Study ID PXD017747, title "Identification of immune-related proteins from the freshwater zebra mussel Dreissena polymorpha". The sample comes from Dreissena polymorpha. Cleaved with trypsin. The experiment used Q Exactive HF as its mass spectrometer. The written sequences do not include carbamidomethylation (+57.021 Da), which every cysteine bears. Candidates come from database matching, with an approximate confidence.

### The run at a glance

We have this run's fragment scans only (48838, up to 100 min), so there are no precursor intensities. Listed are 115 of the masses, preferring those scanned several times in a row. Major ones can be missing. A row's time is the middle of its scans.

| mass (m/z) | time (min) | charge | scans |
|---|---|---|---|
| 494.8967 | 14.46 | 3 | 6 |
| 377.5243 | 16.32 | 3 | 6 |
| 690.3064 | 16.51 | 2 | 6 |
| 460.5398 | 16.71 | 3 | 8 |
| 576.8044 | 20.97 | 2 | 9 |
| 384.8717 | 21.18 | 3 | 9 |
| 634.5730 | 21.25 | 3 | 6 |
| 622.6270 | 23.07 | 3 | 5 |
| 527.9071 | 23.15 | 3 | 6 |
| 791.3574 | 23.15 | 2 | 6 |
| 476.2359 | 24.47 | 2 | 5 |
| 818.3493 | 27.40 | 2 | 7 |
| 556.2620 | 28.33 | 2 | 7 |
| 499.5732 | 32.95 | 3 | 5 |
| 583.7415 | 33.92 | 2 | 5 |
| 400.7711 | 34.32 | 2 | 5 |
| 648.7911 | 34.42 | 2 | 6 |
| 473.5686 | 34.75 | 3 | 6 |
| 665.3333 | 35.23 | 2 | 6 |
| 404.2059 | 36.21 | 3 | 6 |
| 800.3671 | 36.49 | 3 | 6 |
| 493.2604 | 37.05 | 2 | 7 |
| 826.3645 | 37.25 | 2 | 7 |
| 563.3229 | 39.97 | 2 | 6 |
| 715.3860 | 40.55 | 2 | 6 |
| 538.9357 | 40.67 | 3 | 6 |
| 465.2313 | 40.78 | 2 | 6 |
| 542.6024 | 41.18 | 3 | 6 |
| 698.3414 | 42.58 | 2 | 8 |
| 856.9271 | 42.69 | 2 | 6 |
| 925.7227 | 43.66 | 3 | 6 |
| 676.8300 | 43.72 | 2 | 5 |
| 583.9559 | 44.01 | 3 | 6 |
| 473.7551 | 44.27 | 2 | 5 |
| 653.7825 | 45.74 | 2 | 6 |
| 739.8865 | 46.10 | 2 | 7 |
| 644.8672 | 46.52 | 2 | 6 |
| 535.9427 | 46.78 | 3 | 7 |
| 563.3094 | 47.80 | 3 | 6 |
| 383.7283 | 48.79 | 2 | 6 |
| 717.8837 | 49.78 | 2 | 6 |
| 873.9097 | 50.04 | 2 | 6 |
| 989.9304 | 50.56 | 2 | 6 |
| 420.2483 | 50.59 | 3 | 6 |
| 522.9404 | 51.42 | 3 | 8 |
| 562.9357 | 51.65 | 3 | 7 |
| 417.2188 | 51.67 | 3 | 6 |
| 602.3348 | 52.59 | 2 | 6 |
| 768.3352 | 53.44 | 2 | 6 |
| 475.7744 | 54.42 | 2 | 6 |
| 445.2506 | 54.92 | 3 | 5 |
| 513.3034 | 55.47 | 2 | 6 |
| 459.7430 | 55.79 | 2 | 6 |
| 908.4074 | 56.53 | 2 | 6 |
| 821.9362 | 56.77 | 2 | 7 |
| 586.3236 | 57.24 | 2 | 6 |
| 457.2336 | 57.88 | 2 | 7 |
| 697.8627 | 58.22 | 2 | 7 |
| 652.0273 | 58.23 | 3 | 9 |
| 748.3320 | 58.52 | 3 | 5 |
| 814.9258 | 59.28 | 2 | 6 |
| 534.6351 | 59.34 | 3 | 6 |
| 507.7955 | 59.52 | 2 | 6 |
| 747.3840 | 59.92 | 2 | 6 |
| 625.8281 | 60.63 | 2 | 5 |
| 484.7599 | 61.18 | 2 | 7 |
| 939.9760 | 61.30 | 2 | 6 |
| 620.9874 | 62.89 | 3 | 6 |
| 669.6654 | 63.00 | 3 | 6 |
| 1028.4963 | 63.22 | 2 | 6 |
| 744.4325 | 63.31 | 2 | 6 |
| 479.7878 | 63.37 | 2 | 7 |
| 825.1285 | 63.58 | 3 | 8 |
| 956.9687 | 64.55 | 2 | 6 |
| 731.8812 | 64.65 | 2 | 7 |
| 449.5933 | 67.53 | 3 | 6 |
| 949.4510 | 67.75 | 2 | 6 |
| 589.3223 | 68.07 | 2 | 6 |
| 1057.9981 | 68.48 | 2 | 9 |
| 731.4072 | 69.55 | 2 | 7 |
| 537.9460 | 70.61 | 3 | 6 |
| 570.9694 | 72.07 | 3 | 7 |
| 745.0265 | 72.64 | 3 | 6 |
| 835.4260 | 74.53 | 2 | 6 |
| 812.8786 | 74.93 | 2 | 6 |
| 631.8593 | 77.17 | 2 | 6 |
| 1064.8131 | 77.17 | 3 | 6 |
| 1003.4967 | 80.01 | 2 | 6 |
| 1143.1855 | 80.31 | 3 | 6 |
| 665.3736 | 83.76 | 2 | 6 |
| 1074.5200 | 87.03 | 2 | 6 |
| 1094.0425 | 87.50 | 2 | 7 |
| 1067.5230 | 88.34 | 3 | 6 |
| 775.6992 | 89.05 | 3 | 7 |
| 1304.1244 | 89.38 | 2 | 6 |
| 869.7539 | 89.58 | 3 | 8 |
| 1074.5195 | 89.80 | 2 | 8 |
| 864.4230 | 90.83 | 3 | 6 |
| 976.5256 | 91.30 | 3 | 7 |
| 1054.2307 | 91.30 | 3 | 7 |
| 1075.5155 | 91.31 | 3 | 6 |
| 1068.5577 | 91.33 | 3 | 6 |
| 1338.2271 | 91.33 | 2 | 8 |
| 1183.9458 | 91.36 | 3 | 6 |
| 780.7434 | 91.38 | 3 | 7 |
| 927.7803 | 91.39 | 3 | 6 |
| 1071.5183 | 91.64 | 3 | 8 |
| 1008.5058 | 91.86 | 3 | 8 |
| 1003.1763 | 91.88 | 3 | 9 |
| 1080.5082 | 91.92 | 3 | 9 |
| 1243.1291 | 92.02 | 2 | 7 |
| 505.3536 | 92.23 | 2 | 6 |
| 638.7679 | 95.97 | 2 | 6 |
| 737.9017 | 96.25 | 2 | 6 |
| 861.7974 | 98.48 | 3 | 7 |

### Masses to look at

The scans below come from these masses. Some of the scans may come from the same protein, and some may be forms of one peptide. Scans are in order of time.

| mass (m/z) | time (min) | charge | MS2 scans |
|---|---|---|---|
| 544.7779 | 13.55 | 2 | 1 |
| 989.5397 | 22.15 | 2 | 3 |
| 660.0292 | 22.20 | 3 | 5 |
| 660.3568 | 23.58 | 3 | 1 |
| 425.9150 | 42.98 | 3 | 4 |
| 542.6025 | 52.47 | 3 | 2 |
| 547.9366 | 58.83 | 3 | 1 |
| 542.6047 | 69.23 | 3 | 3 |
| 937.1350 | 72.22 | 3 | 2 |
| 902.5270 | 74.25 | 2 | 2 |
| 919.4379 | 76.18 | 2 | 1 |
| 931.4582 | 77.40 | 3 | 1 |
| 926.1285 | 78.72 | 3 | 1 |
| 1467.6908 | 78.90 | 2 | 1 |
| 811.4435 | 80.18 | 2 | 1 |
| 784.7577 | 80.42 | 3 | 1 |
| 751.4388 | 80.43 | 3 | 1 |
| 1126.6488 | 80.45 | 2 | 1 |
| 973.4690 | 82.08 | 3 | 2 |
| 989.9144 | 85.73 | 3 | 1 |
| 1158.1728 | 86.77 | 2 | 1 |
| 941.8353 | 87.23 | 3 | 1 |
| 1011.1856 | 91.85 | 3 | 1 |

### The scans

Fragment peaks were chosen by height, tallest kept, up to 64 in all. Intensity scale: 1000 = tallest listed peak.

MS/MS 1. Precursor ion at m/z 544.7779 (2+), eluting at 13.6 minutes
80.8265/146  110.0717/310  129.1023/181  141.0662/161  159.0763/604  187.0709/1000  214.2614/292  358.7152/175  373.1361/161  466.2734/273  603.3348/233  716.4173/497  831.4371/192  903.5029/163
Fragment assignments: y3 +YRK = 466.2734; y4 +H = 603.3348; y5 +I = 716.4173; y5(2+) = 358.7152; y6 +D = 831.4371; b2 +GE = 187.0709; b4 +AD = 373.1361; y1-H2O = 129.1023; a2 = 159.0763; imm(H) = 110.0717
Match: GEADIHYRK
Estimated probability: 99%

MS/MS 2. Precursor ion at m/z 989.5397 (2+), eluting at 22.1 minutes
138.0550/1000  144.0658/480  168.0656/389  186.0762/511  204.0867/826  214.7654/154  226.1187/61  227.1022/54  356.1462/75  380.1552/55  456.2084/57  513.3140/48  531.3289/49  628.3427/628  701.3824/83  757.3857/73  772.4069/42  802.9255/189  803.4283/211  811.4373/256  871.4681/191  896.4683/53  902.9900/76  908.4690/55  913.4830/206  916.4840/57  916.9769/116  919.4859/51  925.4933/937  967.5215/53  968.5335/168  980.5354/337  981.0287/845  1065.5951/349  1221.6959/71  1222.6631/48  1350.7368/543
Fragment assignments: y6 = 701.3824; y9 +PVA = 968.5335; y10 +P = 1065.5951; y11 +R = 1221.6959; y12 +E = 1350.7368; y14(2+) +RD = 811.4373; b4 = 513.3140; b5 +D = 628.3427; b6 +E = 757.3857; b7 +R = 913.4830; b14(2+) = 802.9255; b16(2+) +QV = 916.4840; b7-NH3 = 896.4683; precursor-H2O(2+) = 980.5354; precursor-NH3(2+) = 981.0287; int PTEQ = 456.2084; b14(2+) iso1 = 803.4283
Match: VKERDERPPVAPTEQVK
Estimated probability: 99%

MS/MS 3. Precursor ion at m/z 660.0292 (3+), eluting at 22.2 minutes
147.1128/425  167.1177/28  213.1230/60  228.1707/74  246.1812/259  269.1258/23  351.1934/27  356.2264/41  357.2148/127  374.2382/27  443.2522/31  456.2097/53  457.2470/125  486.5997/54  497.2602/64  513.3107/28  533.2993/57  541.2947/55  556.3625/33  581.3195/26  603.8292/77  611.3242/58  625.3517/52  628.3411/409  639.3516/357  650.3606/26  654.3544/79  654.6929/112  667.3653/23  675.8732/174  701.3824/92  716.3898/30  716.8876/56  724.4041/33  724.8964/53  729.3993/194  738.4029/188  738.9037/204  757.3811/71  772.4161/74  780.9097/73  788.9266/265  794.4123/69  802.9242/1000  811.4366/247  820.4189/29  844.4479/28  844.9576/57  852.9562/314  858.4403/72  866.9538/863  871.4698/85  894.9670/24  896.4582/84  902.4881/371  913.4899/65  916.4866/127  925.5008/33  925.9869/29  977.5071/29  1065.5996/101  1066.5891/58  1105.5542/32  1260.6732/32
The same neutral mass as scan 2, at another charge and at about the same time. Shared peaks include that scan's b5, b6, b7, b14(2+), b16(2+), y6, y10 and y14(2+).
Fragment assignments: y1 +K = 147.1128; y2 +V = 246.1812; y3 +Q = 374.2382; y6 +PTE = 701.3824; y6(2+) = 351.1934; y7 +A = 772.4161; y10 +PPV = 1065.5996; y10(2+) = 533.2993; y12(2+) +ER = 675.8732; y14(2+) +RD = 811.4366; y14(3+) = 541.2947; b2 +VK = 228.1707; b3 +E = 357.2148; b4 +R = 513.3107; b5 +D = 628.3411; b6 +E = 757.3811; b7 +R = 913.4899; b7(2+) = 457.2470; b10(2+) +PPV = 603.8292; b11(2+) +A = 639.3516; b13(2+) +PT = 738.4029; b14(2+) +E = 802.9242; b15(2+) +Q = 866.9538; b16(2+) +V = 916.4866; y3-H2O = 356.2264; y12-NH3(2+) = 667.3653; b7-NH3 = 896.4582; b8-NH3(2+) = 497.2602; b11-NH3 = 1260.6732; b13-H2O(2+) = 729.3993; b14-NH3(2+) = 794.4123; b15-NH3(2+) = 858.4403; precursor-NH3(3+) = 654.3544; int PTEQ = 456.2097; precursor-NH3(3+) iso1 = 654.6929; b13(2+) iso1 = 738.9037
Match: VKERDERPPVAPTEQVK
Estimated probability: 99%

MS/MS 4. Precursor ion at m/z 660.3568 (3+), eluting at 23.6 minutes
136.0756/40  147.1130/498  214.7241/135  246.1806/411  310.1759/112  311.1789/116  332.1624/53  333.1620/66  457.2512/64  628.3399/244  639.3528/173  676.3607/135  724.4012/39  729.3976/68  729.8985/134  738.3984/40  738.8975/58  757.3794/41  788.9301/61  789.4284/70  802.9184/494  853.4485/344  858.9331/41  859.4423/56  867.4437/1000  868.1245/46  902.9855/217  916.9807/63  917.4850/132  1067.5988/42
Compared with scan 3, the neutral mass is about 0.98 Da heavier. Shared peaks include scan 3's b5, b6, b7(2+), b11(2+), b13(2+), b14(2+), y1 and y2. Shifted by that mass, divided by the ion's charge: scan 3's b15(2+) to 867.4437, b16(2+) to 916.9807, y12(2+) to 676.3607.
Fragment assignments: y1 +K = 147.1130; y2 +V = 246.1806; y12(2+) = 676.3607; b5 = 628.3399; b6 +E = 757.3794; b7(2+) +R = 457.2512; b11(2+) = 639.3528; b13(2+) +PT = 738.3984; b14(2+) +E = 802.9184; b15(2+) +Q[Deamidated] = 867.4437; b16(2+) +V = 916.9807; b13-H2O(2+) = 729.3976; b13-NH3(2+) = 729.8985; b15-NH3(2+) = 858.9331; b13(2+) iso1 = 738.8975; b15-NH3(2+) iso1 = 859.4423; b16(2+) iso1 = 917.4850
Match: VKERDERPPVAPTEQ[Deamidated]VK
Estimated probability: 98%

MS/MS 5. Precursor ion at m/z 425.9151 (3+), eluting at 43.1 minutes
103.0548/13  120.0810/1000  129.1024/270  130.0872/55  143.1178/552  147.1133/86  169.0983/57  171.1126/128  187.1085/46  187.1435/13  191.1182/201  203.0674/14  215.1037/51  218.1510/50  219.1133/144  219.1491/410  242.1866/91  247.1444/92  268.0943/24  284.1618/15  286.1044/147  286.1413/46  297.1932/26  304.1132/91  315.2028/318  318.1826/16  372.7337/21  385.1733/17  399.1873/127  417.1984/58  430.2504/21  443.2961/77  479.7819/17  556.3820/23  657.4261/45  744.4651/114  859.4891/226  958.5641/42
Fragment assignments: y1 +K = 147.1133; y2 +A = 218.1510; y3 +P = 315.2028; y4 +K = 443.2961; y5 +L = 556.3820; y6 +T = 657.4261; y7 +S = 744.4651; y7(2+) = 372.7337; y8 +D = 859.4891; y8(2+) = 430.2504; y9 +V = 958.5641; y9(2+) = 479.7819; b2 +VF = 247.1444; b3 +A = 318.1826; y1-H2O = 129.1024; y1-NH3 = 130.0872; y3-H2O = 297.1932; a2 = 219.1491; int AV-CO = 143.1178; int PA = 169.0983; int AV = 171.1126; int VD-CO = 187.1085; int FA-CO = 191.1182; int DS = 203.0674; int VD = 215.1037; int FA = 219.1133; int LK = 242.1866; int DST-H2O = 286.1044; int AVD = 286.1413; int DST = 304.1132; int DSTL = 417.1984; imm(F) = 120.0810
Match: VFAVDSTLKPAK
Estimated probability: 99%

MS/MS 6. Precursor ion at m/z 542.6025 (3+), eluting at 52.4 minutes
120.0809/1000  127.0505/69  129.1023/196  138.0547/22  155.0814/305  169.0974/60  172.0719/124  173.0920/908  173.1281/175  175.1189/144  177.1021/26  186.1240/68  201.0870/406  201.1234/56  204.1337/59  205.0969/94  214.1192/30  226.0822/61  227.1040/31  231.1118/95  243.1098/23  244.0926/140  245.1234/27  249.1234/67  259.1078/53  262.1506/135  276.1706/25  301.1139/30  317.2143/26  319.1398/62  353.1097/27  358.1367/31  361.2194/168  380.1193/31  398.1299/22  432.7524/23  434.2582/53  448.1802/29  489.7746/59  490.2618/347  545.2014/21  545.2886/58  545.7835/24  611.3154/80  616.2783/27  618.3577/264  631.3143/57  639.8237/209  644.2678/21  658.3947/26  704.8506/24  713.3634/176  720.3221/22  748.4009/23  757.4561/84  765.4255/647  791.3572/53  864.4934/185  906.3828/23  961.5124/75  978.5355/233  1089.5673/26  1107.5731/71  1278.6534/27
Fragment assignments: y1 +R = 175.1189; y2 +S = 262.1506; y3 +V = 361.2194; y4 +E = 490.2618; y5 +K = 618.3577; y6 +F = 765.4255; y7 +V = 864.4934; y7(2+) = 432.7524; y8 +N = 978.5355; y8(2+) = 489.7746; y9 +E = 1107.5731; y10(2+) +N = 611.3154; y11 +G = 1278.6534; y11(2+) = 639.8237; y12(2+) +F = 713.3634; b2 +AE = 201.0870; y2-NH3 = 245.1234; y6-NH3 = 748.4009; y8-NH3 = 961.5124; y9-H2O = 1089.5673; y9-H2O(2+) = 545.2886; y9-NH3(2+) = 545.7835; y11-NH3(2+) = 631.3143; y12-NH3(2+) = 704.8506; a2 = 173.0920; int GN = 172.0719; int FG-CO = 177.1021; int NV-CO = 186.1240; int FG = 205.0969; int NV = 214.1192; int NE-H2O = 226.0822; int NE = 244.0926; int FK = 276.1706; int GNE = 301.1139; int FGN = 319.1398; int NEN = 358.1367; int EFGN = 448.1802; imm(F) = 120.0809
Match: AEFGNENVFKEVSR
Estimated probability: 99%

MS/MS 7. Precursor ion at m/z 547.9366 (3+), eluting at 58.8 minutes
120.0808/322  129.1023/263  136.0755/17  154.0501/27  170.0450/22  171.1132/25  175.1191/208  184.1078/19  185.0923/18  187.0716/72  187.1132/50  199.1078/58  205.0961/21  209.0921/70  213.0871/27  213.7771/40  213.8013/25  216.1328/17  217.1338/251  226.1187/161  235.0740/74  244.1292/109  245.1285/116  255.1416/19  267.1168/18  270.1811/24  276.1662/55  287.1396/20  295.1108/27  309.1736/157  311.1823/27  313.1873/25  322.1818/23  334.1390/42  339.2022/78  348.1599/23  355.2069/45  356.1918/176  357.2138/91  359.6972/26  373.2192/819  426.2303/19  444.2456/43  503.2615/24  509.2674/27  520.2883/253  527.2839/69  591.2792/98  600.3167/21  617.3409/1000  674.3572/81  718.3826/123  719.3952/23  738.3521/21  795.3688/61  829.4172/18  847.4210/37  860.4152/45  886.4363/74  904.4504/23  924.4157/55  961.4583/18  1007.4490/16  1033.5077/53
Fragment assignments: y1 +R = 175.1191; y2 +T = 276.1662; y3 +P = 373.2192; y3(2+) = 187.1132; y4 +F = 520.2883; y5 +P = 617.3409; y5(2+) = 309.1736; y6 +T = 718.3826; y6(2+) = 359.6972; y8 +GE = 904.4504; b2 +DK = 244.1292; b3 +L = 357.2138; b4 +S = 444.2456; b5 +M[Oxidation] = 591.2792; b6 +F = 738.3521; b7 +G = 795.3688; b8 +E = 924.4157; y3-H2O = 355.2069; y3-NH3 = 356.1918; y4-NH3 = 503.2615; y5-NH3 = 600.3167; y7-H2O = 829.4172; y8-H2O = 886.4363; y9-H2O = 1033.5077; b2-H2O = 226.1187; b3-H2O = 339.2022; b4-H2O = 426.2303; b5-CH4SO = 527.2839; b5-H2O(2+) = 287.1396; b8-CH4SO = 860.4152; b9-CH4SO = 961.4583; b9-H2O = 1007.4490; a2 = 216.1328; int TP-CO = 171.1132; int GE = 187.0716; int TP = 199.1078; int FG = 205.0961; int PF-CO = 217.1338; int SM[Oxidation] = 235.0740; int PF = 245.1285; int M[Oxidation]F-CO = 267.1168; int M[Oxidation]F = 295.1108; int FGE = 334.1390; int LSM[Oxidation] = 348.1599; imm(F) = 120.0808
Match: DKLSM[Oxidation]FGETPFPTR
Estimated probability: 99%

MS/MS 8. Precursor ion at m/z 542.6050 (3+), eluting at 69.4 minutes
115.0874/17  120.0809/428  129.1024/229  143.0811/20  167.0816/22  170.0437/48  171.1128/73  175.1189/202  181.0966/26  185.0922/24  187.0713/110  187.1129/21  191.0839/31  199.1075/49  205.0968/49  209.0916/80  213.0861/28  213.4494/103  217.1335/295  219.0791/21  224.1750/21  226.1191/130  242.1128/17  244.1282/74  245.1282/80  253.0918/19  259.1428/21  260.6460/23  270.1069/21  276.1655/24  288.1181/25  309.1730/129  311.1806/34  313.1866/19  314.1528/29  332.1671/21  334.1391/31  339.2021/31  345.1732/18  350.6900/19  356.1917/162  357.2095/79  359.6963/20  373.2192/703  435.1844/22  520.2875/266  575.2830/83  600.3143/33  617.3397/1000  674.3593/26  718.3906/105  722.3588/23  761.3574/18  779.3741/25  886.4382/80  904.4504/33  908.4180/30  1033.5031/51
Relative to scan 7, this peptide measures about 15.99 Da lighter. The peaks in common include scan 7's y3, y3(2+), y4, y5, y5(2+), y6, y6(2+) and y8. Moved by the same mass: that scan's b5 to 575.2830, b6 to 722.3588, b7 to 779.3741, b8 to 908.4180.
Fragment assignments: y1 +R = 175.1189; y2 +T = 276.1655; y3 +P = 373.2192; y3(2+) = 187.1129; y4 +F = 520.2875; y4(2+) = 260.6460; y5 +P = 617.3397; y5(2+) = 309.1730; y6 +T = 718.3906; y6(2+) = 359.6963; y8 +GE = 904.4504; b2 +DK = 244.1282; b3 +L = 357.2095; b5 +SM = 575.2830; b6 +F = 722.3588; b7 +G = 779.3741; b8 +E = 908.4180; y2-NH3 = 259.1428; y3-NH3 = 356.1917; y5-NH3 = 600.3143; y6-H2O(2+) = 350.6900; y8-H2O = 886.4382; y9-H2O = 1033.5031; b2-H2O = 226.1191; b3-H2O = 339.2021; b7-H2O = 761.3574; int TP-CO = 171.1128; int TP-H2O = 181.0966; int GE = 187.0713; int SM-CO = 191.0839; int TP = 199.1075; int FG = 205.0968; int PF-CO = 217.1335; int SM = 219.0791; int PF = 245.1282; int GET-H2O = 270.1069; int GET = 288.1181; int FGE = 334.1391; int FGET = 435.1844; imm(F) = 120.0809
Match: DKLSMFGETPFPTR
Estimated probability: 99%

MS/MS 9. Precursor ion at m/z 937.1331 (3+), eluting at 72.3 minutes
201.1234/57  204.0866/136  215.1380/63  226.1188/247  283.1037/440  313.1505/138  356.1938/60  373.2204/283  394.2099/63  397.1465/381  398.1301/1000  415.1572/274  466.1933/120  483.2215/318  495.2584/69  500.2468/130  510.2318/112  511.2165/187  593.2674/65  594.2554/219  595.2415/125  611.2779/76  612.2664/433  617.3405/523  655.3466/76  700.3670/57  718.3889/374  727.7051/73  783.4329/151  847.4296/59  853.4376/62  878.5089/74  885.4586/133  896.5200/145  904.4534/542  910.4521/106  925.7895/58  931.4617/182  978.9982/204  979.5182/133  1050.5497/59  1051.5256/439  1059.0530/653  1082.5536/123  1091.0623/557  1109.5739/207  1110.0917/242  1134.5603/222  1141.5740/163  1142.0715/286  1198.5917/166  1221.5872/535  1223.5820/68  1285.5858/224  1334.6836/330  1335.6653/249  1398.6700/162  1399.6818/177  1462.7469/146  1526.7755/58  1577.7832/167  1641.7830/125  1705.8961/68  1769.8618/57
Compared with scan 7, this peptide measures about 1167.59 Da heavier. Recurring here: that scan's y3, y5, y6 and y8.
Fragment assignments: y3 +PTR = 373.2204; y5 +PF = 617.3405; y6 +T = 718.3889; y7 +E = 847.4296; y8 +G = 904.4534; y9 +F = 1051.5256; y11 +SM[Oxidation] = 1285.5858; y12 +L = 1398.6700; y13 +K = 1526.7755; y14 +D = 1641.7830; y15 +K = 1769.8618; y15(2+) = 885.4586; y19(2+) = 1091.0623; y20(2+) +T = 1141.5740; b4 = 415.1572; y3-NH3 = 356.1938; y6-H2O = 700.3670; y10-CH4SO = 1134.5603; y11-CH4SO = 1221.5872; y15-CH4SO = 1705.8961; y19-CH4SO(2+) = 1059.0530; y19-NH3(2+) = 1082.5536; y20-CH4SO(2+) = 1109.5739; b3-NH3 = 283.1037; b4-H2O = 397.1465; b4-NH3 = 398.1301; b5-H2O = 510.2318; b5-NH3 = 511.2165; b6-H2O = 611.2779; b6-NH3 = 612.2664; precursor-NH3(3+) = 931.4617; int LS = 201.1234; int IT = 215.1380; int PQ = 226.1188; int PQS = 313.1505; y20(2+) iso1 = 1142.0715; y12 iso1 = 1399.6818
Match: QGNDITPQSVKDKLSM[Oxidation]FGETPFPTR
Estimated probability: 99%

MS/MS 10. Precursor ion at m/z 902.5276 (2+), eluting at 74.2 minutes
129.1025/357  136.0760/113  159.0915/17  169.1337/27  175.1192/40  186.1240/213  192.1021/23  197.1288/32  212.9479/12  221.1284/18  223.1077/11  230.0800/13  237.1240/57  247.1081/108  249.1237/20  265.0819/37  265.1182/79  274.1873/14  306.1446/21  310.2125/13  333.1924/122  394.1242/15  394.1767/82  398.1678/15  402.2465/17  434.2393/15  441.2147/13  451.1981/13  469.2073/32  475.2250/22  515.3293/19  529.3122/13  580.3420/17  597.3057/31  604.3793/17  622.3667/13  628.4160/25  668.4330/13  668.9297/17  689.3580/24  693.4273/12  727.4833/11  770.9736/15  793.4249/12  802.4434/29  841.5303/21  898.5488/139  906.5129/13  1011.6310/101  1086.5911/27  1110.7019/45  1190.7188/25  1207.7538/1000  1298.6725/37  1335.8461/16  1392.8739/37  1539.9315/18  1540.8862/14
Fragment assignments: y1 +R = 175.1192; y2 +V = 274.1873; y3 +Q = 402.2465; y4 +L = 515.3293; y5 +L = 628.4160; y6 +V = 727.4833; y7 +N = 841.5303; y8 +G = 898.5488; y9 +I = 1011.6310; y10 +V = 1110.7019; y11 +P = 1207.7538; y11(2+) = 604.3793; y12 +K = 1335.8461; y12(2+) = 668.4330; y13 +G = 1392.8739; y14 +F = 1539.9315; b2 +YT = 265.1182; b4 +FG = 469.2073; b5 +K = 597.3057; b7 +PV = 793.4249; b8 +I = 906.5129; y11-NH3 = 1190.7188; b2-H2O = 247.1081; b3-H2O = 394.1767; b4-H2O = 451.1981; a2 = 237.1240; a4 = 441.2147; int PV-CO = 169.1337; int GK = 186.1240; int PV = 197.1288; int TF-CO = 221.1284; int TF = 249.1237; int TFG = 306.1446; int PVI = 310.2125; int FGK = 333.1924; int TFGK = 434.2393; int PVIGNV = 580.3420; imm(Y) = 136.0760; y12(2+) iso1 = 668.9297
Match: YTFGKPVIGNVLLQVR
Estimated probability: 99%

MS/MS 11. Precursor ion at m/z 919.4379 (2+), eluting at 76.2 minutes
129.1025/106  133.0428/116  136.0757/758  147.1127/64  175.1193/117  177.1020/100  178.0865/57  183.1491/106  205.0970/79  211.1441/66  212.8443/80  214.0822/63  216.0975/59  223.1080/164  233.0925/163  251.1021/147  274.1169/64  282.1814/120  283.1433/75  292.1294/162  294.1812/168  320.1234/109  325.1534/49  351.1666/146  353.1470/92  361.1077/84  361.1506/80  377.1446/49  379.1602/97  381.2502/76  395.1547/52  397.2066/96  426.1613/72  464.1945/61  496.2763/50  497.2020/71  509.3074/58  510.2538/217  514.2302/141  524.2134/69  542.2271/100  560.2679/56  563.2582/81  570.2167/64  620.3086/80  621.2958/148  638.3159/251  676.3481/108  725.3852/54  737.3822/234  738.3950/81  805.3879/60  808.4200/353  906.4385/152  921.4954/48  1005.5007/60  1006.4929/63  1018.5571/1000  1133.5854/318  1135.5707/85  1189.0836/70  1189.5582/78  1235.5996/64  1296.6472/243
Fragment assignments: y1 +K = 147.1127; y2 +F = 294.1812; y4 +SE = 510.2538; y5 +Q = 638.3159; y6 +V = 737.3822; y7 +A = 808.4200; y8 +I = 921.4954; y9 +P = 1018.5571; y10 +D = 1133.5854; y11 +Y = 1296.6472; b2 +YS = 251.1021; b4 +SG = 395.1547; b5 +F = 542.2271; y1-H2O = 129.1025; y5-H2O = 620.3086; b2-H2O = 233.0925; b3-H2O = 320.1234; b4-H2O = 377.1446; b5-H2O = 524.2134; a2 = 223.1080; a5 = 514.2302; int GF-CO = 177.1020; int PI-CO = 183.1491; int GF = 205.0970; int PI = 211.1441; int QS = 216.0975; int SGF-H2O = 274.1169; int PIA = 282.1814; int SGF = 292.1294; int SSGF = 379.1602; int PIAV = 381.2502; int DPIA = 397.2066; int PIAVQ = 509.3074; imm(Y) = 136.0757
Match: YSSGFYDPIAVQSEFK
Estimated probability: 99%
Likely also present: MSCPSCPDRDISIAEMTELVCER [z=3] - y1 = 175.1193; y3 = 464.1945; y4 = 563.2582; y5 = 676.3481; y6 = 805.3879; y7 = 906.4385

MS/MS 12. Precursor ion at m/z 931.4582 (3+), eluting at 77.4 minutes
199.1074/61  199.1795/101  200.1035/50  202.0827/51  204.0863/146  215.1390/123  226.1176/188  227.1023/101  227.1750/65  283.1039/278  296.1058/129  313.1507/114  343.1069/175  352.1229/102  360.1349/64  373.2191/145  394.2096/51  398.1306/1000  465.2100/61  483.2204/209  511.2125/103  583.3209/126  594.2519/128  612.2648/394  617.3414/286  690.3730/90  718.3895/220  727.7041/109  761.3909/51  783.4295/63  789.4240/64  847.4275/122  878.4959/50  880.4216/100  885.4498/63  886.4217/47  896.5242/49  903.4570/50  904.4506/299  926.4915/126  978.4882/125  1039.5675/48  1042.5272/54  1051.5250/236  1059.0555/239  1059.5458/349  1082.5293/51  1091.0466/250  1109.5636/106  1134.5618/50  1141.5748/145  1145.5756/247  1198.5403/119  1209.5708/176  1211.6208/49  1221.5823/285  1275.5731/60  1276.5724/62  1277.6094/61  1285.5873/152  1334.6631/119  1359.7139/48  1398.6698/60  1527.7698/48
Against scan 9, this peptide measures about 17.02 Da lighter. Recurring here: that scan's y7, y8, y9, y11, y12, y15(2+), y19(2+) and y20(2+). Shifted by that mass: that scan's b4 to 398.1306.
Fragment assignments: y3 +PTR = 373.2191; y5 +PF = 617.3414; y6 +T = 718.3895; y7 +E = 847.4275; y8 +G = 904.4506; y9 +F = 1051.5250; y10 +M[Oxidation] = 1198.5403; y11 +S = 1285.5873; y12 +L = 1398.6698; y15(2+) +KDK = 885.4498; y17(2+) +SV = 978.4882; y18(2+) +Q = 1042.5272; y19(2+) +P = 1091.0466; y20(2+) +T = 1141.5748; b3 +[Gln->pyro-Glu]-QGN = 283.1039; b4 +D = 398.1306; b5 +I = 511.2125; b6 +T = 612.2648; y10-CH4SO = 1134.5618; y11-CH4SO = 1221.5823; y19-CH4SO(2+) = 1059.0555; y19-NH3(2+) = 1082.5293; b6-H2O = 594.2519; a5 = 483.2204; int TP = 199.1074; int IT = 215.1390; int PQ = 226.1176; int PQS = 313.1507
Match: [Gln->pyro-Glu]-QGNDITPQSVKDKLSM[Oxidation]FGETPFPTR
Estimated probability: 99%

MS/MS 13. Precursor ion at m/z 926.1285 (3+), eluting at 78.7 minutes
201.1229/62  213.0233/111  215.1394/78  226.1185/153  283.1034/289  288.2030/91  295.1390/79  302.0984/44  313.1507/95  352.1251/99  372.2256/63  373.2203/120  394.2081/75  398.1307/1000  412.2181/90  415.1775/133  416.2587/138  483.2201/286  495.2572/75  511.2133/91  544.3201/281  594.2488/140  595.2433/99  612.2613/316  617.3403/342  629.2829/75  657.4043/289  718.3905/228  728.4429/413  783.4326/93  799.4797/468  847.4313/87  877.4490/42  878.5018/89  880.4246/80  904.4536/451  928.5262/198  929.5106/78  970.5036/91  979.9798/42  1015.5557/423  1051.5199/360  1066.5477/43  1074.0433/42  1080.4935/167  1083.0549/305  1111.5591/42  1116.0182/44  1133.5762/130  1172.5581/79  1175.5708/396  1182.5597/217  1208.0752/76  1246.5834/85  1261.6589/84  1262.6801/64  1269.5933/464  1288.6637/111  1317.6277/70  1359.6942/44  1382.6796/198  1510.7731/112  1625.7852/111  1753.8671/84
Against scan 12, this peptide measures about 15.99 Da lighter. The peaks in common include scan 12's b5, b6, y3, y5, y6, y7, y8 and y9. Shifted by that mass, divided by the ion's charge: scan 12's y10 to 1182.5597, y11 to 1269.5933, y12 to 1382.6796, y15(2+) to 877.4490, y17(2+) to 970.5036.
Fragment assignments: y3 +PTR = 373.2203; y5 +PF = 617.3403; y6 +T = 718.3905; y7 +E = 847.4313; y8 +G = 904.4536; y9 +F = 1051.5199; y10 +M = 1182.5597; y11 +S = 1269.5933; y12 +L = 1382.6796; y13 +K = 1510.7731; y14 +D = 1625.7852; y15(2+) +K = 877.4490; y17(2+) +SV = 970.5036; y19(2+) +PQ = 1083.0549; y20(2+) +T = 1133.5762; b3 +[Gln->pyro-Glu]-QGN = 283.1034; b4 +D = 398.1307; b5 +I = 511.2133; b6 +T = 612.2613; y19-H2O(2+) = 1074.0433; b6-H2O = 594.2488; a5 = 483.2201; int LS = 201.1229; int IT = 215.1394; int PQ = 226.1185; int PQS-H2O = 295.1390; int PQS = 313.1507; int KDK = 372.2256; int PQSV = 412.2181
Match: [Gln->pyro-Glu]-QGNDITPQSVKDKLSMFGETPFPTR
Estimated probability: 99%

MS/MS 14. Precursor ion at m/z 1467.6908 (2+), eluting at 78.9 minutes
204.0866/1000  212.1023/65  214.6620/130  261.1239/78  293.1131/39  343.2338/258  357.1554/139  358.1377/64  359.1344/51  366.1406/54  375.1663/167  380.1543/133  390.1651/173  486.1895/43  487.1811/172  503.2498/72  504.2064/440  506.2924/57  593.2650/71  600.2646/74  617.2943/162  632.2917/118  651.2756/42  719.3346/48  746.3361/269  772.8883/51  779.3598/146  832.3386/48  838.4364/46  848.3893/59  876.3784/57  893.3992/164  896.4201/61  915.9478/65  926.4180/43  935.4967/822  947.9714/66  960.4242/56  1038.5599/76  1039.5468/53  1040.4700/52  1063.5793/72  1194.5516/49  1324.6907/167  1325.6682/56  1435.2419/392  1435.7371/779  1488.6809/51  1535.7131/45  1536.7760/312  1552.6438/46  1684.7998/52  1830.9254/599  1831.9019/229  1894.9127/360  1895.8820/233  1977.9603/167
Fragment assignments: y3 +PVK = 343.2338; y4 +Y = 506.2924; y8 = 838.4364; y9 +P = 935.4967; y10 +K = 1063.5793; y12 +NF = 1324.6907; y14 +PD = 1536.7760; y17 +PNM[Oxidation] = 1894.9127; y17(2+) = 947.9714; b2 +NP = 212.1023; b3 +Y = 375.1663; b4 +E = 504.2064; b5 +I = 617.2943; b6 +E = 746.3361; b7 +F = 893.3992; b8 +F = 1040.4700; b3-H2O = 357.1554; b3-NH3 = 358.1377; b4-H2O = 486.1895; b4-NH3 = 487.1811; b5-NH3 = 600.2646; b7-NH3 = 876.3784; int PY = 261.1239; int YE = 293.1131; int PNM[Oxidation] = 359.1344; int PYE = 390.1651; int PYEI = 503.2498; int PYEIE = 632.2917; int PYEIEF = 779.3598
Match: NPYEIEFFPNM[Oxidation]PDNFKPGFGAYPVK
Estimated probability: 99%

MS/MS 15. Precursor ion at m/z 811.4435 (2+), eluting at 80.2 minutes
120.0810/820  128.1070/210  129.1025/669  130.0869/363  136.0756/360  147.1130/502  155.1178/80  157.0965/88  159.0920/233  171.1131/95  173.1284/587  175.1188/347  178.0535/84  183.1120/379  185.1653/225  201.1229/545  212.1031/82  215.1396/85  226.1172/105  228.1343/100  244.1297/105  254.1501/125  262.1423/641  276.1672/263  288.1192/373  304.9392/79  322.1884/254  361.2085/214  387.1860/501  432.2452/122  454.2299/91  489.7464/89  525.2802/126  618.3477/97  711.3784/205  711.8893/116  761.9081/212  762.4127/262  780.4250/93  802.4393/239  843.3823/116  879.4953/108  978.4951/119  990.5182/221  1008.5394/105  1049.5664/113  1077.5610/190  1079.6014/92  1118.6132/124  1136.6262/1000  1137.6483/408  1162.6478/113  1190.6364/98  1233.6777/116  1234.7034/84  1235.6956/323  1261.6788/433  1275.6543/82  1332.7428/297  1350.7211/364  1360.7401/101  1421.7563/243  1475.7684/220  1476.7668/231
Fragment assignments: no assignments
Match: no peptide assigned

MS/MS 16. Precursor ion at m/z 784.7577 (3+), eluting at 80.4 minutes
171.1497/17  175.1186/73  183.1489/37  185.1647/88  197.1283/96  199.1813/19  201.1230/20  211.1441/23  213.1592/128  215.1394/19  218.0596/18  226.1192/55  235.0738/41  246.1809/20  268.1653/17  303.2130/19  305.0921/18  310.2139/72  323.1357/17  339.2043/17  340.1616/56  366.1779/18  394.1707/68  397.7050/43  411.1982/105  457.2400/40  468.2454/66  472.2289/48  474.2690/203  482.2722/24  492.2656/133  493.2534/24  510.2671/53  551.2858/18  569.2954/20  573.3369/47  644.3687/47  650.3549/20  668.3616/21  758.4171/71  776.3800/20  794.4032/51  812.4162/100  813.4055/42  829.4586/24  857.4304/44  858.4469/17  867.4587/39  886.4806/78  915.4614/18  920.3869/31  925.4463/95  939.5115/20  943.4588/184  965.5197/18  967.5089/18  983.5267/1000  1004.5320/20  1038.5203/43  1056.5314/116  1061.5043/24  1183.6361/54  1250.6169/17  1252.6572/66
Fragment assignments: y1 +R = 175.1186; y4 +PTT = 474.2690; y5 +V = 573.3369; y6 +A = 644.3687; y7 +N = 758.4171; y8 +A = 829.4586; y9 +G = 886.4806; y10 +P = 983.5267; y10(2+) = 492.2656; y12 +TV = 1183.6361; b2 +PL = 211.1441; b3 +G = 268.1653; b4 +A = 339.2043; b5 +E = 468.2454; b6 +T = 569.2954; b7 +V = 668.3616; b9 +SG = 812.4162; b10 +M = 943.4588; b11 +I = 1056.5314; y4-NH3 = 457.2400; y10-H2O = 965.5197; b6-H2O = 551.2858; b7-H2O = 650.3549; b9-H2O = 794.4032; b10-H2O = 925.4463; b11-H2O = 1038.5203; b13-H2O = 1252.6572; a2 = 183.1489; a10 = 915.4614; int VP = 197.1283; int TV = 201.1230; int LT = 215.1394; int PGA = 226.1192; int PGAN = 340.1616; int PGANA = 411.1982; int PGANAV = 510.2671
Match: PLGAETVSGMILTVPGANAVPTTR
Estimated probability: 99%

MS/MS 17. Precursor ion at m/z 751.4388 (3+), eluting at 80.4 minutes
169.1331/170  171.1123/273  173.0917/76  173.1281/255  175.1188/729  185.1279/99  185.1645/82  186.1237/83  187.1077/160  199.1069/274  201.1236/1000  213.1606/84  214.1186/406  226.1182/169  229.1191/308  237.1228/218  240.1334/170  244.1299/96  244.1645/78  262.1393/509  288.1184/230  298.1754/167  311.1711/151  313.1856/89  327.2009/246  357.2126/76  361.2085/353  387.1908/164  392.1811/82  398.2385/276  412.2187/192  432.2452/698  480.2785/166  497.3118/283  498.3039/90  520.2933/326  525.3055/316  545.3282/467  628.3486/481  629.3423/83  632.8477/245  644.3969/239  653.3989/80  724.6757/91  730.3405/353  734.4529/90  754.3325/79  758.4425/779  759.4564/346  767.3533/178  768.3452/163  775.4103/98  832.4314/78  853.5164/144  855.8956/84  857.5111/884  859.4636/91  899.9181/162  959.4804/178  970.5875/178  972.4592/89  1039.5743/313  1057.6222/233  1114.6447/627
Fragment assignments: y2 +DK = 262.1393; y3 +V = 361.2085; y4 +A = 432.2452; y5 +L = 545.3282; y6 +V = 644.3969; y7 +N = 758.4425; y8 +V = 857.5111; y9 +L = 970.5875; y10 +S = 1057.6222; y11 +G = 1114.6447; b2 +TP = 199.1069; b3 +V = 298.1754; b4 +N = 412.2187; b5 +L = 525.3055; b6 +K = 653.3989; b6(2+) = 327.2009; b8 +VT = 853.5164; b10 +AD = 1039.5743; b10(2+) = 520.2933; y2-H2O = 244.1299; b7-H2O = 734.4529; b13-H2O(2+) = 632.8477; a2 = 171.1123; int TA = 173.0917; int VT-CO = 173.1281; int LA = 185.1279; int LV-CO = 185.1645; int VN-CO = 186.1237; int VT = 201.1236; int LV = 213.1606; int VN = 214.1186; int TAD = 288.1184; int PVN = 311.1711; int VNV = 313.1856; int VGSL = 357.2126; int NVLA = 398.2385
Match: TPVNLKVTADVGSLVNVLAVDK
Estimated probability: 90%

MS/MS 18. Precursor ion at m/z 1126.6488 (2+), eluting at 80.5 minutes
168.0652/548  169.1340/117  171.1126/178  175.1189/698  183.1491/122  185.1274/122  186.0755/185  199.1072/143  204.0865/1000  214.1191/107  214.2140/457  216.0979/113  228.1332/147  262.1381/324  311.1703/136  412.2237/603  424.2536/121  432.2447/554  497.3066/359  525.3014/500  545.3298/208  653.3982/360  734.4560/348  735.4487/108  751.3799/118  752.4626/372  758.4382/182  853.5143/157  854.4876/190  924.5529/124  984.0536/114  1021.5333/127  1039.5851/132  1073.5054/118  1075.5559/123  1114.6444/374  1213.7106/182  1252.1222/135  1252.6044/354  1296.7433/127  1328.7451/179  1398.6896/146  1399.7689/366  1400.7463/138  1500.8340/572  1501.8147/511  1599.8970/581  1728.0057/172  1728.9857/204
Same neutral mass as scan 17, at another charge and at about the same time. Recurring here: that scan's b6, b8, b10, y2, y4, y5, y7 and y11.
Fragment assignments: y2 +DK = 262.1381; y4 +AV = 432.2447; y5 +L = 545.3298; y7 +NV = 758.4382; y11 = 1114.6444; y12 +V = 1213.7106; y13 +D = 1328.7451; y14 +A = 1399.7689; y15 +T = 1500.8340; y16 +V = 1599.8970; y17 +K = 1728.0057; b2 +TP = 199.1072; b4 +VN = 412.2237; b5 +L = 525.3014; b6 +K = 653.3982; b7 +V = 752.4626; b8 +T = 853.5143; b9 +A = 924.5529; b10 +D = 1039.5851; b17(2+) = 854.4876; b7-H2O = 734.4560; b7-NH3 = 735.4487; a2 = 171.1126; a5 = 497.3066; int LA = 185.1274; int VN = 214.1191; int NL = 228.1332; int PVN = 311.1703; int PVNL = 424.2536
Match: TPVNLKVTADVGSLVNVLAVDK
Estimated probability: 99%

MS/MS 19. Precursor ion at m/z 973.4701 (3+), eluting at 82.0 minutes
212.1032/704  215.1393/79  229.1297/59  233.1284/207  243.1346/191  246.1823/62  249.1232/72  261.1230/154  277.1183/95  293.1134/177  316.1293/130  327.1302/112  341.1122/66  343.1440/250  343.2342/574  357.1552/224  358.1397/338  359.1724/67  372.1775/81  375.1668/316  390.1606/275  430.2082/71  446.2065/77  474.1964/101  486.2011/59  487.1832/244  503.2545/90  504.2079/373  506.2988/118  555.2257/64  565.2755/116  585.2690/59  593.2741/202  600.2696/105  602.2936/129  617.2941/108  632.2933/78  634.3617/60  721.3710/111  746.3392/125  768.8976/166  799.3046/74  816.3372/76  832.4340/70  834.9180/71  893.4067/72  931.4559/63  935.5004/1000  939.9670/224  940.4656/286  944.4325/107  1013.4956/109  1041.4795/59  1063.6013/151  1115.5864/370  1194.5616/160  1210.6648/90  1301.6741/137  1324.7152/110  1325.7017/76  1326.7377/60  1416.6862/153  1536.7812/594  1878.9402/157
Compared with scan 14, this peptide measures about 15.98 Da lighter. Shared peaks include scan 14's b6, b7, y3, y4, y9, y10, y12 and y14. Shifted by that mass, divided by the ion's charge: that scan's y17 to 1878.9402, y17(2+) to 939.9670.
Fragment assignments: y2 +VK = 246.1823; y3 +P = 343.2342; y4 +Y = 506.2988; y6 +GA = 634.3617; y9 +PGF = 935.5004; y10 +K = 1063.6013; y11 +F = 1210.6648; y12 +N = 1324.7152; y14 +PD = 1536.7812; y14(2+) = 768.8976; y17 +PNM = 1878.9402; y17(2+) = 939.9670; y18(2+) +F = 1013.4956; b2 +NP = 212.1032; b3 +Y = 375.1668; b4 +E = 504.2079; b5 +I = 617.2941; b6 +E = 746.3392; b7 +F = 893.4067; y17-NH3(2+) = 931.4559; b3-H2O = 357.1552; b3-NH3 = 358.1397; b4-H2O = 486.2011; b4-NH3 = 487.1832; b5-NH3 = 600.2696; int EI-CO = 215.1393; int PY-CO = 233.1284; int EI = 243.1346; int EF-CO = 249.1232; int PY = 261.1230; int EF = 277.1183; int YE = 293.1134; int PDN = 327.1302; int PNM = 343.1440; int FPN = 359.1724; int EIE = 372.1775; int PGFGA = 430.2082; int PDNF = 474.1964; int PYEI = 503.2545; int PNMPD = 555.2257; int PGFGAY = 593.2741; int PDNFK = 602.2936; int PYEIE = 632.2933; y17(2+) iso1 = 940.4656
Match: NPYEIEFFPNMPDNFKPGFGAYPVK
Estimated probability: 99%

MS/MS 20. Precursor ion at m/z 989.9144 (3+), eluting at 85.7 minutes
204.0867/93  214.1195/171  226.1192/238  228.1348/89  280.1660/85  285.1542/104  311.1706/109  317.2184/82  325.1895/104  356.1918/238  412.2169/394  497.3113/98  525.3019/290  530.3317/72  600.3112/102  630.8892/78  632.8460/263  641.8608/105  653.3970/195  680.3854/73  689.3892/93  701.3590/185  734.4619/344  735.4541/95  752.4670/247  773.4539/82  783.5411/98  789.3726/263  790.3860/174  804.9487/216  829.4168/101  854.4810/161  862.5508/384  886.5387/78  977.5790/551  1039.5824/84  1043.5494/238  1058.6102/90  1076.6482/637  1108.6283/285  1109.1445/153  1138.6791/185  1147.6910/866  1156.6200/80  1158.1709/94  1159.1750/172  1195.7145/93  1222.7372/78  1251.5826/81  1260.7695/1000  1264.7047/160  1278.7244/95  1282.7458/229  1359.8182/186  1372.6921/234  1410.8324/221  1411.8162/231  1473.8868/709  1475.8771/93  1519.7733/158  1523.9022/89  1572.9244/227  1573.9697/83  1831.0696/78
Relative to scan 17, this peptide measures about 715.43 Da heavier. Shared peaks include that scan's b4, b5, b6 and b10. Shifted by that mass: that scan's y2 to 977.5790 (y8 here), y3 to 1076.6482 (y9 here), y4 to 1147.6910 (y10 here), y5 to 1260.7695 (y11 here), y6 to 1359.8182 (y12 here).
Fragment assignments: y6 = 734.4619; y7 +K = 862.5508; y8 +D = 977.5790; y9 +V = 1076.6482; y10 +A = 1147.6910; y11 +L = 1260.7695; y11(2+) = 630.8892; y12 +V = 1359.8182; y13 +N = 1473.8868; y14 +V = 1572.9244; y21(2+) = 1108.6283; y22(2+) +V = 1158.1709; b4 = 412.2169; b5 +L = 525.3019; b6 +K = 653.3970; b7 +V = 752.4670; b10 +TAD = 1039.5824; b13(2+) +VGS = 641.8608; b16(2+) +LVN = 804.9487; b17(2+) +V = 854.4810; b3-H2O = 280.1660; b7-NH3 = 735.4541; b13-H2O = 1264.7047; b13-H2O(2+) = 632.8460; b14-H2O(2+) = 689.3892; b22-NH3(2+) = 1109.1445; a5 = 497.3113; int VN = 214.1195; int NL = 228.1348; int PVN = 311.1706
Match: TPVNLKVTADVGSLVNVLAVDKSVLLFR
Estimated probability: 99%

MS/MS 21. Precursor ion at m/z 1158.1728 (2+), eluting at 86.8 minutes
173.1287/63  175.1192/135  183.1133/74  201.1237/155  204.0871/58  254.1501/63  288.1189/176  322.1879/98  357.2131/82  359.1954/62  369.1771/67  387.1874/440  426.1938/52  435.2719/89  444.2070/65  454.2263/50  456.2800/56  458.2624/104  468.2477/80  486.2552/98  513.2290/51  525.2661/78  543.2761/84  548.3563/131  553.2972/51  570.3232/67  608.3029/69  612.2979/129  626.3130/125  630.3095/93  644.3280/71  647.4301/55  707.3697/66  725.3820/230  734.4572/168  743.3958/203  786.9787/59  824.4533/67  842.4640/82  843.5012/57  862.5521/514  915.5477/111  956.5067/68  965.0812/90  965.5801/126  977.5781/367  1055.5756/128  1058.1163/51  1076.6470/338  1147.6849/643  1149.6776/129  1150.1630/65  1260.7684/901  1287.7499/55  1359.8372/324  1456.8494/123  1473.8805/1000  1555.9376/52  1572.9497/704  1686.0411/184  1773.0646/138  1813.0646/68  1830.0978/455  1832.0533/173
Compared with scan 20, this peptide measures about 652.39 Da lighter. The peaks in common include that scan's y7, y8, y9, y10, y11, y12, y13 and y14. Shifted by that mass: scan 20's b10 to 387.1874 (b4 here).
Fragment assignments: y1 +R = 175.1192; y2 +F = 322.1879; y3 +L = 435.2719; y4 +L = 548.3563; y5 +V = 647.4301; y6 +S = 734.4572; y7 +K = 862.5521; y8 +D = 977.5781; y9 +V = 1076.6470; y10 +A = 1147.6849; y11 +L = 1260.7684; y12 +V = 1359.8372; y13 +N = 1473.8805; y14 +V = 1572.9497; y14(2+) = 786.9787; y15 +L = 1686.0411; y16 +S = 1773.0646; y17 +G = 1830.0978; y17(2+) = 915.5477; y18(2+) +V = 965.0812; y20(2+) +AD = 1058.1163; b2 +VT = 201.1237; b4 +AD = 387.1874; b5 +V = 486.2552; b6 +G = 543.2761; b7 +S = 630.3095; b8 +L = 743.3958; b9 +V = 842.4640; b10 +N = 956.5067; b11 +V = 1055.5756; y13-NH3 = 1456.8494; y17-NH3 = 1813.0646; b2-H2O = 183.1133; b3-H2O = 254.1501; b4-H2O = 369.1771; b5-H2O = 468.2477; b6-H2O = 525.2661; b7-H2O = 612.2979; b8-H2O = 725.3820; b9-H2O = 824.4533; a2 = 173.1287; a4 = 359.1954; a5 = 458.2624; int TAD = 288.1189; int VGSL = 357.2131; y18(2+) iso1 = 965.5801
Match: VTADVGSLVNVLAVDKSVLLFR
Estimated probability: 99%

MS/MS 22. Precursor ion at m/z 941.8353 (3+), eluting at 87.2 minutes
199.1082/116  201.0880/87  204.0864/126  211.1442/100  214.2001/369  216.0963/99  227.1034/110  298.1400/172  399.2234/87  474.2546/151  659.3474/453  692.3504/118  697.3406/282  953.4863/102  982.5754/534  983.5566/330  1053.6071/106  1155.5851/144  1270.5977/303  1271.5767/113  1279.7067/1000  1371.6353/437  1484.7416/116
Fragment assignments: no assignments
Match: unknown

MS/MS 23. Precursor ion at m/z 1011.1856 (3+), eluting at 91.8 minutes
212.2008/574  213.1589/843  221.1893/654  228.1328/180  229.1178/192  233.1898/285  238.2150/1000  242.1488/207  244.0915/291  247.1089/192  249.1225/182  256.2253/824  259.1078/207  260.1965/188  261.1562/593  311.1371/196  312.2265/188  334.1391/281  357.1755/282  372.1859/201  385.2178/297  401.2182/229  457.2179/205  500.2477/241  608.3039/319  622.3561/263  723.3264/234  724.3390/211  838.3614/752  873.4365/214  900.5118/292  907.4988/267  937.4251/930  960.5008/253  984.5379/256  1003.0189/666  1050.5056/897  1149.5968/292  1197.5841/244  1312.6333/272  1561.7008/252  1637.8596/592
Fragment assignments: y2 +NK = 261.1562; y5 +AFE = 608.3039; y6 +D = 723.3264; y7 +D = 838.3614; y8 +V = 937.4251; y9 +I = 1050.5056; y10 +F = 1197.5841; b2 +LV = 213.1589; b3 +V = 312.2265; b5 +YF = 622.3561; b11 = 1149.5968; y3-H2O = 372.1859; int GGE = 244.0915; int DAF = 334.1391; int GGEI = 357.1755
Match: LVVYFVNAGGEIVADGLNFIVDDAFENK as its M+3 isotope
Estimated probability: 85%

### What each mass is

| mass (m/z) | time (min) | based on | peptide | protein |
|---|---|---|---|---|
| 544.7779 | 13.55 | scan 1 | GEADIHYRK | Uncharacterized protein (A0A9D4K9F4) |
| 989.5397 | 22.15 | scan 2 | VKERDERPPVAPTEQVK | Uncharacterized protein (A0A9D4K9F4) |
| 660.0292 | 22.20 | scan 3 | VKERDERPPVAPTEQVK | Uncharacterized protein (A0A9D4K9F4) |
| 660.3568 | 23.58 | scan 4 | VKERDERPPVAPTEQ[Deamidated]VK | Uncharacterized protein (A0A9D4K9F4) |
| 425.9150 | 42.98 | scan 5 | VFAVDSTLKPAK | Uncharacterized protein (A0A9D4K9F4) |
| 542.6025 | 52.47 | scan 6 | AEFGNENVFKEVSR | Uncharacterized protein (A0A9D4K9F4) |
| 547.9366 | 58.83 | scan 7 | DKLSM[Oxidation]FGETPFPTR | Uncharacterized protein (A0A9D4K9F4) |
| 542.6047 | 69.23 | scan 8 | DKLSMFGETPFPTR | Uncharacterized protein (A0A9D4K9F4) |
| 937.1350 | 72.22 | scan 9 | QGNDITPQSVKDKLSM[Oxidation]FGETPFPTR | Uncharacterized protein (A0A9D4K9F4) |
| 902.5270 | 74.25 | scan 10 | YTFGKPVIGNVLLQVR | Uncharacterized protein (A0A9D4K9F4) |
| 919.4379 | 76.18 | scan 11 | YSSGFYDPIAVQSEFK | Uncharacterized protein (A0A9D4K9F4) |
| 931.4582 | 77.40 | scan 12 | [Gln->pyro-Glu]-QGNDITPQSVKDKLSM[Oxidation]FGETPFPTR | Uncharacterized protein (A0A9D4K9F4) |
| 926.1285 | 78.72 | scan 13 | [Gln->pyro-Glu]-QGNDITPQSVKDKLSMFGETPFPTR | Uncharacterized protein (A0A9D4K9F4) |
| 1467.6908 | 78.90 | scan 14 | NPYEIEFFPNM[Oxidation]PDNFKPGFGAYPVK | Uncharacterized protein (A0A9D4K9F4) |
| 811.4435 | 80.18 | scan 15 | unknown | - |
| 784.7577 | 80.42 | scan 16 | PLGAETVSGMILTVPGANAVPTTR | Uncharacterized protein (A0A9D4K9F4) |
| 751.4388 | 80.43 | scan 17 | TPVNLKVTADVGSLVNVLAVDK | Uncharacterized protein (A0A9D4K9F4) |
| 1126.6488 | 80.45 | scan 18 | TPVNLKVTADVGSLVNVLAVDK | Uncharacterized protein (A0A9D4K9F4) |
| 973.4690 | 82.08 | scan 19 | NPYEIEFFPNMPDNFKPGFGAYPVK | Uncharacterized protein (A0A9D4K9F4) |
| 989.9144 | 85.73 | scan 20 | TPVNLKVTADVGSLVNVLAVDKSVLLFR | Uncharacterized protein (A0A9D4K9F4) |
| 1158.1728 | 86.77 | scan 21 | VTADVGSLVNVLAVDKSVLLFR | Uncharacterized protein (A0A9D4K9F4) |
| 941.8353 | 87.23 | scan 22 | unknown | - |
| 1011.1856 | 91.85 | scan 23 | LVVYFVNAGGEIVADGLNFIVDDAFENK as its M+3 isotope | Uncharacterized protein (A0A9D4K9F4) |

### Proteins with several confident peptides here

- Scans 1, 2, 3, 4, 5, 6, 7, 8, 9, 10, 11, 12, 13, 14, 16, 17, 18, 19, 20, 21 and 23: 14 peptides of Uncharacterized protein (DPMN_108715, A0A9D4K9F4). These scans cover residues 84-107, 185-196, 293-308, 311-326, 369-402, 405-421, 490-503, 578-605 and 619-671 of its 1146 residues.